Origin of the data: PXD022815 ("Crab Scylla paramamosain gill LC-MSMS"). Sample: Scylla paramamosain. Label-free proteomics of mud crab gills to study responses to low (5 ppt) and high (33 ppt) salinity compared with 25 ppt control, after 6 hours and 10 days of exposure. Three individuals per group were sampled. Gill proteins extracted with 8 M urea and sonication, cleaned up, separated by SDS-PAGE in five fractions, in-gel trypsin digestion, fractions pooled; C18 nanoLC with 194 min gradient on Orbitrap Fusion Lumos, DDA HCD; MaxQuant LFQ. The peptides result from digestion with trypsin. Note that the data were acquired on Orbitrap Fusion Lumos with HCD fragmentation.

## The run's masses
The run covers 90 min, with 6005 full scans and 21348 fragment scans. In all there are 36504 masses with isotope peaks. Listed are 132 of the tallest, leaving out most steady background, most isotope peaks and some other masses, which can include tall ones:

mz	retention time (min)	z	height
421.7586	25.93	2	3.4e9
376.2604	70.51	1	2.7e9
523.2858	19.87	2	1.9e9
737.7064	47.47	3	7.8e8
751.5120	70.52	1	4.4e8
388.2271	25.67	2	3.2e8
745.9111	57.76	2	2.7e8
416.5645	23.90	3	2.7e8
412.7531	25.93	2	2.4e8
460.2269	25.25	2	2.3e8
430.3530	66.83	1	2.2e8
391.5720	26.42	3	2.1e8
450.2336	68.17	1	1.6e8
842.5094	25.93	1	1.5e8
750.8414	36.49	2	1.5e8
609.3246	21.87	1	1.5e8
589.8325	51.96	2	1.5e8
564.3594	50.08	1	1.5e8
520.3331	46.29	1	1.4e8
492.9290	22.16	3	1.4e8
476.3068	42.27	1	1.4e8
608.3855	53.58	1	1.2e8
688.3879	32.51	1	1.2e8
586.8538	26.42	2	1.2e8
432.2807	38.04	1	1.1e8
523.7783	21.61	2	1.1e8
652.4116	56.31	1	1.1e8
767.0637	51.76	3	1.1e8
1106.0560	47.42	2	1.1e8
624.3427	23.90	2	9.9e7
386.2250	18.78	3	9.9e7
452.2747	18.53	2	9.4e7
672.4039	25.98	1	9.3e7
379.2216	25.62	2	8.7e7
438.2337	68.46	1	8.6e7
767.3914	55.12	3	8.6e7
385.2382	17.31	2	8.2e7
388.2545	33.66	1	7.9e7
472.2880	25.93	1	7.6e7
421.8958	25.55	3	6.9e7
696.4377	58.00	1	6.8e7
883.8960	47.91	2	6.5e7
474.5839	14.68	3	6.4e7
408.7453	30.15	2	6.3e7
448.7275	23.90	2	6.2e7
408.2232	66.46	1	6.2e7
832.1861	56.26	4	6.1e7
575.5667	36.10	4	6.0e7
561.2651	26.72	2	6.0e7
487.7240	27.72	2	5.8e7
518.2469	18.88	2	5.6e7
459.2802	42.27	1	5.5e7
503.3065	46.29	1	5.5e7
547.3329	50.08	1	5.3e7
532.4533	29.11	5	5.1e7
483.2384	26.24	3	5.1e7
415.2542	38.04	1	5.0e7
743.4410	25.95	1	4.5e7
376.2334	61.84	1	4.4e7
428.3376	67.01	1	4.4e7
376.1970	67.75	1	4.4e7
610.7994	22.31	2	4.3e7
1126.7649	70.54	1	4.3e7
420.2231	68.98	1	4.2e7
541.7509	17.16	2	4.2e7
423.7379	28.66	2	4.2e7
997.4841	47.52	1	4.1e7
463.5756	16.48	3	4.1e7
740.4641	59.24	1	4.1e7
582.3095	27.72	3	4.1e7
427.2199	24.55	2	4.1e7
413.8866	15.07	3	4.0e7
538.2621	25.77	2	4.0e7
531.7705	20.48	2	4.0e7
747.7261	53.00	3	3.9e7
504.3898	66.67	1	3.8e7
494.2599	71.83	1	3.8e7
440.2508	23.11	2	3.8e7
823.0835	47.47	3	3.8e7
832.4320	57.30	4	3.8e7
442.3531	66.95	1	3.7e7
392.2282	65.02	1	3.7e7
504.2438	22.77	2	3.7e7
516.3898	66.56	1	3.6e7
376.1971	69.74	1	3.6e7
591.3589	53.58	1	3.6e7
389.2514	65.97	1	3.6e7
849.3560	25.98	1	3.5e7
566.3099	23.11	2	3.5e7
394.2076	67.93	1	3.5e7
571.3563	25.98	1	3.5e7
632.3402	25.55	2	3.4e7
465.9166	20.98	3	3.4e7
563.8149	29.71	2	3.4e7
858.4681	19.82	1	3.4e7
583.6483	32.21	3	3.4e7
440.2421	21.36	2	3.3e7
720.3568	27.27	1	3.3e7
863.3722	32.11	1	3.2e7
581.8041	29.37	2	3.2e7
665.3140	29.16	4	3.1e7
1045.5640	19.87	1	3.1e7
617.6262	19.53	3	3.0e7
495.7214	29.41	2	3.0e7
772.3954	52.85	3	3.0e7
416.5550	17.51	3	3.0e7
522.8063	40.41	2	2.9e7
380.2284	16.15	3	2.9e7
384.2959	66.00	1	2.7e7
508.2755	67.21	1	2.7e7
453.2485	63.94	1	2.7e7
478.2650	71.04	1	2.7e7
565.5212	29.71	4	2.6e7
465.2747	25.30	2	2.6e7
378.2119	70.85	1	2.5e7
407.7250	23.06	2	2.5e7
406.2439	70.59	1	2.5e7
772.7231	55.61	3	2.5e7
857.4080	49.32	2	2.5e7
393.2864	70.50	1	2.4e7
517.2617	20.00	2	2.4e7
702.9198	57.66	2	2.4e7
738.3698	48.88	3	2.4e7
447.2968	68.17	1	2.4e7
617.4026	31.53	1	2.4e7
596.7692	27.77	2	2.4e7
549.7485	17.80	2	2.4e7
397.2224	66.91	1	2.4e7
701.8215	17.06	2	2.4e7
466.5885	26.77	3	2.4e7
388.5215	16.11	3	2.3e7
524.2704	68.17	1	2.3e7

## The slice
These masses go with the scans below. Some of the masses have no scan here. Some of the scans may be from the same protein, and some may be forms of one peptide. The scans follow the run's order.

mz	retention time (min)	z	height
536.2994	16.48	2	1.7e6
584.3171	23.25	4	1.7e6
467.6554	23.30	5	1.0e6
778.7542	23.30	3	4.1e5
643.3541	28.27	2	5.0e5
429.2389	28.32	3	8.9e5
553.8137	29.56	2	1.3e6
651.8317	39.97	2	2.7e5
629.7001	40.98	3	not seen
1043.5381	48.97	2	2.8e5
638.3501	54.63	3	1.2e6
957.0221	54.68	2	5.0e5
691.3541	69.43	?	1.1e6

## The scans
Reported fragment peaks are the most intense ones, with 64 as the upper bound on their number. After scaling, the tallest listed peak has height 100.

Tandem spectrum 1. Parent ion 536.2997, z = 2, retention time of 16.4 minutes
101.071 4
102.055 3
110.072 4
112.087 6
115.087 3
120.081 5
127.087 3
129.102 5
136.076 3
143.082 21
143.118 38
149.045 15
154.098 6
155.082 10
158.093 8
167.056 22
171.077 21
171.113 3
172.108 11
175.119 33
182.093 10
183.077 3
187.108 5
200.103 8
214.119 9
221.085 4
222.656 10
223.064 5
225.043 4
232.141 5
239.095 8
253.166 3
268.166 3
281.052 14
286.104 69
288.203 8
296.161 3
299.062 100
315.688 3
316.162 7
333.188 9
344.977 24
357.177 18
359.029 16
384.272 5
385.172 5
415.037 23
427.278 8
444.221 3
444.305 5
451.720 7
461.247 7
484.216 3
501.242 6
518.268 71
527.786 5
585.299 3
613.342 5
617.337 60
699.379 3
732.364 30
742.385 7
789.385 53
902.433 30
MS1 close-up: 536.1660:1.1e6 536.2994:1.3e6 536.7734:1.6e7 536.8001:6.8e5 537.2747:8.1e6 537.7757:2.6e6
Proposed sequence: QAIEADIRR - fair; alternatively QAIEADRIR - speculative
Protein: vesicle-fusing ATPase (O3P69_012984, A0AAW0TRK6), if the peptide is right
Ion assignments (first sequence): [(101.071, "a1"), (102.055, "imm. E"), (112.087, "imm. R-NH3"), (158.093, "y1-NH3"), (172.108, "a2"), (175.119, "y1"), (182.093, "b2-H2O"), (183.077, "b2-NH3"), (200.103, "b2"), (296.161, "b3-NH3"), (315.688, "y5++"), (427.278, "y3-NH3"), (444.305, "y3"), (527.786, "p-NH3++"), (613.342, "y5-NH3"), (742.385, "y6-NH3")]

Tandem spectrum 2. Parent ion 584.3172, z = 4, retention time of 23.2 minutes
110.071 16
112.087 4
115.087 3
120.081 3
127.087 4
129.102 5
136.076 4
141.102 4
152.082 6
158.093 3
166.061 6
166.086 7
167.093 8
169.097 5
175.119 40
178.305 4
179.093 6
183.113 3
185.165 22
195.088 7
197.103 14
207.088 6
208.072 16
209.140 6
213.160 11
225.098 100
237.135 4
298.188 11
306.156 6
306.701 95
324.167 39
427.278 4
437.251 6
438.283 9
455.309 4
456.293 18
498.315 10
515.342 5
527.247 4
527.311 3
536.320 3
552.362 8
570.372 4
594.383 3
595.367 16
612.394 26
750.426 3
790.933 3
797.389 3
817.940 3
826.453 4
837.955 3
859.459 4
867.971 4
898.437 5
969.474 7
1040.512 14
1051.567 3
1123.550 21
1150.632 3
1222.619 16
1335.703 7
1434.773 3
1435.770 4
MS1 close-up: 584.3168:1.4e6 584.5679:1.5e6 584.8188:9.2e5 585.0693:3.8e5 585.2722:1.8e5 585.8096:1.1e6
Proposed sequence: SHVIVM[Oxidation]AATNRPNSIDPALRR - firm
Protein: vesicle-fusing ATPase (O3P69_012984, A0AAW0TRK6)
Ion assignments: [(110.071, "imm. H"), (112.087, "imm. R-NH3"), (141.102, "internal PA-CO"), (158.093, "y1-NH3"), (169.097, "internal PA"), (175.119, "y1"), (185.165, "internal VI-CO"), (197.103, "a2"), (207.088, "b2-H2O"), (209.140, "internal HV-CO"), (213.160, "internal VI"), (225.098, "b2"), (237.135, "internal HV"), (298.188, "y5-NH3++"), (306.156, "b3-H2O"), (306.701, "y5++"), (324.167, "b3"), (427.278, "y3-NH3"), (437.251, "b4"), (438.283, "internal PALR"), (498.315, "y4-NH3"), (515.342, "y4"), (527.247, "internal PNSID"), (536.320, "b5"), (595.367, "y5-NH3"), (612.394, "y5"), (790.933, "y14++"), (817.940, "y15-NH3++"), (826.453, "y15++"), (1040.512, "b10")]

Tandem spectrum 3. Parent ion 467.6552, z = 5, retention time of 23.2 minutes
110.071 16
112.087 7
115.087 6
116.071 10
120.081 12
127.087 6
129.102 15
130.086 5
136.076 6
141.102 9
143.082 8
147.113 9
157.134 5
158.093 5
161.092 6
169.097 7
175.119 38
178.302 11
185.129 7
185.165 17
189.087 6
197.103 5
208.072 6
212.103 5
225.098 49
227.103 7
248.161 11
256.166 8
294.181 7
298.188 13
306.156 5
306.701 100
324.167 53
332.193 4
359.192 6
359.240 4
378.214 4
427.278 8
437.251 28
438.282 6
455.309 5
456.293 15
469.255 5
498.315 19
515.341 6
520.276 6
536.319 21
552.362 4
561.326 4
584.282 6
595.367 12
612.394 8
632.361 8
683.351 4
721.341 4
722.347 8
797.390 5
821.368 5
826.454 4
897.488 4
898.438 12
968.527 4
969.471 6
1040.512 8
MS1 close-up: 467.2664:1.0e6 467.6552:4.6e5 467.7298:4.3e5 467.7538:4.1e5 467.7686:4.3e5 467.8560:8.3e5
The same neutral mass as scan 2, in a different charge state and at about the same time. The peaks in common include that scan's b4, b5, b10, y1, y4, y5, y5++ and y15++.
Proposed sequence: SHVIVM[Oxidation]AATNRPNSIDPALRR - good
Protein: vesicle-fusing ATPase (O3P69_012984, A0AAW0TRK6)
Ion assignments: [(110.071, "imm. H"), (112.087, "imm. R-NH3"), (115.087, "internal AA-CO"), (141.102, "internal PA-CO"), (143.082, "internal AA"), (157.134, "internal AL-CO"), (158.093, "y1-NH3"), (169.097, "internal PA"), (175.119, "y1"), (185.129, "internal AL"), (197.103, "a2"), (212.103, "internal PN"), (225.098, "b2"), (298.188, "y5-NH3++"), (306.156, "b3-H2O"), (306.701, "y5++"), (324.167, "b3"), (427.278, "y3-NH3"), (437.251, "b4"), (438.282, "internal PALR"), (469.255, "internal TNRP"), (498.315, "y4-NH3"), (515.341, "y4"), (536.319, "b5"), (595.367, "y5-NH3"), (612.394, "y5"), (683.351, "b6"), (826.454, "y15++"), (1040.512, "b10")]

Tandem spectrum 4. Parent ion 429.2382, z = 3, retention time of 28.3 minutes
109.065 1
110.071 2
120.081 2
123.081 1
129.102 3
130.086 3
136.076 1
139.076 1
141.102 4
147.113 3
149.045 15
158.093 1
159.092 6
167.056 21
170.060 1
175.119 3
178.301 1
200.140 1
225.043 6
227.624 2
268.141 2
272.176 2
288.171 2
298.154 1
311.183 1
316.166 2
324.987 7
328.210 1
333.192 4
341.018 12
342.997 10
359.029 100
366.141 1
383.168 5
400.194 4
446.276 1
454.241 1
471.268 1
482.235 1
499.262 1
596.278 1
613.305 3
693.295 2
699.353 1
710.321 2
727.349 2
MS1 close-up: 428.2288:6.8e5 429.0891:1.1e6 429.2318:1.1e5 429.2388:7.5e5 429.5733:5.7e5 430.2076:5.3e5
Proposed sequence: QRDVNNILWK - firm
Protein: Tyrosinase copper-binding domain-containing protein (O3P69_015327, A0AAW0T520)
Ion assignments: [(129.102, "y1-H2O"), (130.086, "y1-NH3"), (147.113, "y1"), (159.092, "imm. W"), (268.141, "b2-NH3"), (298.154, "b5-H2O++"), (316.166, "y2-NH3"), (333.192, "y2"), (383.168, "b3-NH3"), (400.194, "b3"), (446.276, "y3"), (471.268, "a4"), (482.235, "b4-NH3"), (499.262, "b4"), (596.278, "b5-NH3"), (613.305, "b5"), (699.353, "a6"), (710.321, "b6-NH3"), (727.349, "b6")]

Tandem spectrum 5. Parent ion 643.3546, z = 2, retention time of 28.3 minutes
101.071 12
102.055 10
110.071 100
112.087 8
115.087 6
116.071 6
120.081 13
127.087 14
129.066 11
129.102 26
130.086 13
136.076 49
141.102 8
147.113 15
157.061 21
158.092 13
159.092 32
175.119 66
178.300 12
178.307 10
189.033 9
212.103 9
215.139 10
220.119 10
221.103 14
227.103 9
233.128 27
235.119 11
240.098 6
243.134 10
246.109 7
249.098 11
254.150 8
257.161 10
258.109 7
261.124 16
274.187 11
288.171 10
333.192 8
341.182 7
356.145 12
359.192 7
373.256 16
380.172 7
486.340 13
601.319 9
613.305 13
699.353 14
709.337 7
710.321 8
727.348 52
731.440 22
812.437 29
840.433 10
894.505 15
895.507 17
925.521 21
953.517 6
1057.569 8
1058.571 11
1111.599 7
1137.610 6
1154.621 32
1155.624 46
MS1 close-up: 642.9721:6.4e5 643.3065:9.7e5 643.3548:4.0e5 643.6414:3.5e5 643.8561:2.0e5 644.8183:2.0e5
Same neutral mass as scan 4, at another charge and at about the same time. The peaks in common include that scan's b5, b6, y1 and y2.
Proposed sequence: QRDVNNILWK - firm
Protein: Tyrosinase copper-binding domain-containing protein (O3P69_015327, A0AAW0T520)
Ion assignments: [(101.071, "a1"), (112.087, "imm. R-NH3"), (129.102, "y1-H2O"), (130.086, "y1-NH3"), (147.113, "y1"), (159.092, "imm. W"), (333.192, "y2"), (613.305, "b5"), (699.353, "a6"), (709.337, "b6-H2O"), (710.321, "b6-NH3"), (727.348, "b6"), (812.437, "a7"), (840.433, "b7"), (925.521, "a8"), (953.517, "b8")]

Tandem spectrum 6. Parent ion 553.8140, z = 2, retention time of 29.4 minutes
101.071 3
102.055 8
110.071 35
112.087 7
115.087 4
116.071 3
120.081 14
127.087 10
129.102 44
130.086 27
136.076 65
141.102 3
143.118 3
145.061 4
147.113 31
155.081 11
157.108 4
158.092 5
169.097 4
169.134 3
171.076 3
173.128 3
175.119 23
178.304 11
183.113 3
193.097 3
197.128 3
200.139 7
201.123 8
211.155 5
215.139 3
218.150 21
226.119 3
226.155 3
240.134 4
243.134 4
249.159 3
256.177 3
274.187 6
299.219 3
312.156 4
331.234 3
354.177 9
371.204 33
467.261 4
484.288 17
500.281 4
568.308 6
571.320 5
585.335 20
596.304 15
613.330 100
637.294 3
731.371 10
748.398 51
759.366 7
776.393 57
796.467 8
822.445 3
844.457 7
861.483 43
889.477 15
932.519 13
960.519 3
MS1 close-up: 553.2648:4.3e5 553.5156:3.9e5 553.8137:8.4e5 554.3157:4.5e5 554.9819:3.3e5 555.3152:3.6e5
Proposed sequence: RVDLEYLAK - firm
Protein: vesicle-fusing ATPase (O3P69_012984, A0AAW0TRK6)
Ion assignments: [(102.055, "imm. E"), (112.087, "imm. R-NH3"), (129.102, "y1-H2O"), (130.086, "y1-NH3"), (136.076, "imm. Y"), (147.113, "y1"), (200.139, "y2-H2O"), (201.123, "y2-NH3"), (215.139, "internal LE-CO"), (218.150, "y2"), (243.134, "internal LE"), (256.177, "b2"), (331.234, "y3"), (354.177, "b3-NH3"), (371.204, "b3"), (467.261, "b4-NH3"), (484.288, "b4"), (585.335, "a5"), (596.304, "b5-NH3"), (613.330, "b5"), (748.398, "a6"), (759.366, "b6-NH3"), (776.393, "b6"), (861.483, "a7"), (889.477, "b7"), (932.519, "a8"), (960.519, "b8")]

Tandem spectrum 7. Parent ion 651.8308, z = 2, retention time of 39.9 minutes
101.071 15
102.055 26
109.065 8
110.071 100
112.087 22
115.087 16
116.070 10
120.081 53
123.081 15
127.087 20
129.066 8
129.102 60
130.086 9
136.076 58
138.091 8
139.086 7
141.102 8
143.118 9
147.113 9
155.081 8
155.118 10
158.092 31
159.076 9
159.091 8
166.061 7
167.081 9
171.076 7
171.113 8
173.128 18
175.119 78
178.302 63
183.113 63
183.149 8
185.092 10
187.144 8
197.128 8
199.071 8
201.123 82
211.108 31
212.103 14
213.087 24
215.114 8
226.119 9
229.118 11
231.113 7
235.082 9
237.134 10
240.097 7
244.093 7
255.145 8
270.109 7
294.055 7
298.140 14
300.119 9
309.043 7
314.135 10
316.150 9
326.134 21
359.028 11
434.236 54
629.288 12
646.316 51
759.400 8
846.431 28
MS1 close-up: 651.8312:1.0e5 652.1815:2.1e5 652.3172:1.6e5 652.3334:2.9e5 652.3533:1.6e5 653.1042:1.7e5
Proposed sequence: EVDISIPDTTGR - firm
Protein: vesicle-fusing ATPase (O3P69_012984, A0AAW0TRK6)
Ion assignments: [(102.055, "a1"), (112.087, "imm. R-NH3"), (158.092, "y1-NH3"), (175.119, "y1"), (201.123, "a2"), (211.108, "b2-H2O"), (215.114, "y2-NH3"), (229.118, "b2"), (314.135, "internal PDT"), (316.150, "a3"), (326.134, "b3-H2O"), (434.236, "y4"), (629.288, "y6-NH3"), (646.316, "y6"), (759.400, "y7"), (846.431, "y8")]

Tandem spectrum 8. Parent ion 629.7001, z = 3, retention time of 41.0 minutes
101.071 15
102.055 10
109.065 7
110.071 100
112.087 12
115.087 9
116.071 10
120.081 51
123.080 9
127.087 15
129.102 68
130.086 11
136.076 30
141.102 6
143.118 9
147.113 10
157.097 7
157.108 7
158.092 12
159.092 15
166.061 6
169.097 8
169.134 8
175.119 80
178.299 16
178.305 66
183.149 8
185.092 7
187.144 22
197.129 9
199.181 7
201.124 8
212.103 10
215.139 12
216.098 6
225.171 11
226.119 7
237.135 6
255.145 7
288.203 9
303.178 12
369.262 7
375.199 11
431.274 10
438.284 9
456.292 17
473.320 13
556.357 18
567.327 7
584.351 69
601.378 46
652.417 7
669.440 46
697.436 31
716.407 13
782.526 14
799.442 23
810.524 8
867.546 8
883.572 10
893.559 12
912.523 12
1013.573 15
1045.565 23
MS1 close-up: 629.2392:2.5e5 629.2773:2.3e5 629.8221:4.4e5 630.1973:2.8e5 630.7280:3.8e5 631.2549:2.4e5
Proposed sequence: RIVSQLLTLM[Oxidation]DGLKQR - firm
Protein: vesicle-fusing ATPase (O3P69_012984, A0AAW0TRK6)
Ion assignments: [(101.071, "imm. Q"), (112.087, "imm. R-NH3"), (127.087, "b2-NH3++"), (157.108, "y1-H2O"), (158.092, "y1-NH3"), (175.119, "y1"), (303.178, "y2"), (369.262, "b3"), (431.274, "y3"), (438.284, "b4-H2O"), (456.292, "b4"), (556.357, "a5"), (567.327, "b5-NH3"), (584.351, "b5"), (601.378, "y5"), (669.440, "a6"), (697.436, "b6"), (716.407, "y6"), (782.526, "a7"), (799.442, "y7-CH4SO"), (810.524, "b7"), (893.559, "b8-H2O"), (912.523, "y8-CH4SO"), (1013.573, "y9-CH4SO")]

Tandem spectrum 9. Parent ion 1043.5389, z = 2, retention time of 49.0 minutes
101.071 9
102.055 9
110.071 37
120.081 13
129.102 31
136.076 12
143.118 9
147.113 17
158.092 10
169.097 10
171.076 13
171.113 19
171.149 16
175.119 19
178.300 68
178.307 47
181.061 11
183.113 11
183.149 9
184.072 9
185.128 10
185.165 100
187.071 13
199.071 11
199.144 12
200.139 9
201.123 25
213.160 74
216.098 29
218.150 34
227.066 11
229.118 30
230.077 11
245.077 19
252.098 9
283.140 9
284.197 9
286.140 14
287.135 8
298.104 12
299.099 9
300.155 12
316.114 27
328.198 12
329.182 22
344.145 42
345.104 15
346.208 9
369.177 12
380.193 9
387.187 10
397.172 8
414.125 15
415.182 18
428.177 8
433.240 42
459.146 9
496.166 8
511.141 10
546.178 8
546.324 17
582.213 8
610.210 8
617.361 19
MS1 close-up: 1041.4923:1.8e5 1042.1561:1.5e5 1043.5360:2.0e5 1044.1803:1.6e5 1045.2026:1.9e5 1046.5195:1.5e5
Proposed sequence: LVVEDAVNDDNSVVALSQAK - good
Protein: vesicle-fusing ATPase (O3P69_012984, A0AAW0TRK6)
Ion assignments: [(101.071, "imm. Q"), (102.055, "imm. E"), (129.102, "y1-H2O"), (147.113, "y1"), (185.165, "a2"), (200.139, "y2-H2O"), (201.123, "y2-NH3"), (213.160, "b2"), (218.150, "y2"), (284.197, "internal VAL"), (286.140, "internal DAV"), (287.135, "internal SQA"), (298.104, "internal EDA-H2O"), (316.114, "internal EDA"), (328.198, "y3-H2O"), (329.182, "y3-NH3"), (344.145, "internal VED"), (345.104, "internal NDD"), (346.208, "y3"), (415.182, "internal VEDA"), (433.240, "y4"), (459.146, "internal NDDN"), (546.324, "y5"), (617.361, "y6")]

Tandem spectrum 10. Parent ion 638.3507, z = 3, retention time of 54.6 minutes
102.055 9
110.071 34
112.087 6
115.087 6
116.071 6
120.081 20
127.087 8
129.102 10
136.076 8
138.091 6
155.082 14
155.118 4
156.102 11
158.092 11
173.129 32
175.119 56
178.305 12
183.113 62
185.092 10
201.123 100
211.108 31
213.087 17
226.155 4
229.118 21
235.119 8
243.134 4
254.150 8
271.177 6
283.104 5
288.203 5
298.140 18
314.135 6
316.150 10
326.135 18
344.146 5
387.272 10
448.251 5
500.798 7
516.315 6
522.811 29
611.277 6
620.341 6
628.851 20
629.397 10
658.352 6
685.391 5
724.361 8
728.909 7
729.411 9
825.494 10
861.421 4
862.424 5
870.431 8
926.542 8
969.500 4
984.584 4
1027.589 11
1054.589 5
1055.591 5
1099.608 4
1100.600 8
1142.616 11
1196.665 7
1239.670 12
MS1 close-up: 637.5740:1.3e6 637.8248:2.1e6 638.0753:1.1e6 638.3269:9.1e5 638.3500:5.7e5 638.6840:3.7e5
Proposed sequence: EVDISIPDTTGRLEVLR - firm
Protein: vesicle-fusing ATPase (O3P69_012984, A0AAW0TRK6)
Ion assignments: [(102.055, "a1"), (112.087, "imm. R-NH3"), (158.092, "y1-NH3"), (175.119, "y1"), (185.092, "internal PD-CO"), (201.123, "a2"), (211.108, "b2-H2O"), (213.087, "internal PD"), (229.118, "b2"), (243.134, "internal LE"), (271.177, "y2-NH3"), (288.203, "y2"), (314.135, "internal PDT"), (316.150, "a3"), (326.135, "b3-H2O"), (344.146, "b3"), (387.272, "y3"), (516.315, "y4"), (522.811, "y9++"), (620.341, "y11-NH3++"), (628.851, "y11++"), (629.397, "y5"), (685.391, "y12++"), (728.909, "y13++"), (729.411, "y13++ M+1"), (825.494, "y7-NH3"), (926.542, "y8-NH3"), (1027.589, "y9-NH3"), (1142.616, "y10-NH3"), (1239.670, "y11-NH3")]

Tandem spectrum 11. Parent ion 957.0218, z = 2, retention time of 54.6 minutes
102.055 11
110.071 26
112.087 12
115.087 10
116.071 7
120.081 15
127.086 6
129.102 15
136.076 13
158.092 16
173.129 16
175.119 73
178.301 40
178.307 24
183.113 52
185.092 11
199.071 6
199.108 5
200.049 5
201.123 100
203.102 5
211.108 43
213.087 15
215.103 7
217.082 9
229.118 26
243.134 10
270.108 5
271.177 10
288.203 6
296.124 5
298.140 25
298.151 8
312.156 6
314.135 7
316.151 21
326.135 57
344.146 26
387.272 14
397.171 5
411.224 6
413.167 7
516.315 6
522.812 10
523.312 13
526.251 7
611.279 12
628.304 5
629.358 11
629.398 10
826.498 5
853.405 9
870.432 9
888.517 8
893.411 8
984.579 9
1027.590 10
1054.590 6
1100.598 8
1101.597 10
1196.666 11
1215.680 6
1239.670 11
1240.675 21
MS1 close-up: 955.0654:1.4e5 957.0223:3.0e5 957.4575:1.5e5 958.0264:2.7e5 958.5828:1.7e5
The same neutral mass as scan 10, in a different charge state and at about the same time. Recurring here: scan 10's b2, b3, y1, y2, y3, y4, y5 and y9++.
Proposed sequence: EVDISIPDTTGRLEVLR - firm
Protein: vesicle-fusing ATPase (O3P69_012984, A0AAW0TRK6)
Ion assignments: [(102.055, "a1"), (112.087, "imm. R-NH3"), (158.092, "y1-NH3"), (175.119, "y1"), (185.092, "internal PD-CO"), (199.071, "internal DT-H2O"), (201.123, "a2"), (203.102, "internal TT"), (211.108, "b2-H2O"), (213.087, "internal PD"), (215.103, "internal VD"), (217.082, "internal DT"), (229.118, "b2"), (243.134, "internal LE"), (271.177, "y2-NH3"), (288.203, "y2"), (296.124, "internal PDT-H2O"), (314.135, "internal PDT"), (316.151, "a3"), (326.135, "b3-H2O"), (344.146, "b3"), (387.272, "y3"), (516.315, "y4"), (522.812, "y9++"), (523.312, "y9++ M+1"), (526.251, "b5-H2O"), (628.304, "internal PDTTGR"), (629.398, "y5"), (1027.590, "y9-NH3"), (1239.670, "y11-NH3")]

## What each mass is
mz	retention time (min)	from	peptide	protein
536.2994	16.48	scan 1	QAIEADIRR (uncertain)	vesicle-fusing ATPase (A0AAW0TRK6), if the peptide is right
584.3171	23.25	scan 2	SHVIVM[Oxidation]AATNRPNSIDPALRR	vesicle-fusing ATPase (A0AAW0TRK6)
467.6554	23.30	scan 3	SHVIVM[Oxidation]AATNRPNSIDPALRR	vesicle-fusing ATPase (A0AAW0TRK6)
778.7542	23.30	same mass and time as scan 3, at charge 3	SHVIVM[Oxidation]AATNRPNSIDPALRR	vesicle-fusing ATPase (A0AAW0TRK6)
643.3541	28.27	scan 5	QRDVNNILWK	Tyrosinase copper-binding domain-containing protein (A0AAW0T520)
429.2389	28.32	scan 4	QRDVNNILWK	Tyrosinase copper-binding domain-containing protein (A0AAW0T520)
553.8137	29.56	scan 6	RVDLEYLAK	vesicle-fusing ATPase (A0AAW0TRK6)
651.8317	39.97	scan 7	EVDISIPDTTGR	vesicle-fusing ATPase (A0AAW0TRK6)
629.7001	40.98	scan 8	RIVSQLLTLM[Oxidation]DGLKQR	vesicle-fusing ATPase (A0AAW0TRK6)
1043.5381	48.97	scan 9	LVVEDAVNDDNSVVALSQAK	vesicle-fusing ATPase (A0AAW0TRK6)
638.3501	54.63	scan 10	EVDISIPDTTGRLEVLR	vesicle-fusing ATPase (A0AAW0TRK6)
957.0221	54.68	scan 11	EVDISIPDTTGRLEVLR	vesicle-fusing ATPase (A0AAW0TRK6)
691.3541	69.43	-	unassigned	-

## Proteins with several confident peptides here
- Scans 2, 3, 6, 7, 8, 9, 10 and 11: 6 peptides of vesicle-fusing ATPase (O3P69_012984, A0AAW0TRK6). These scans cover residues 61-80, 358-394, 401-417 and 704-712 of its 834 residues. Scan 1 may belong here too.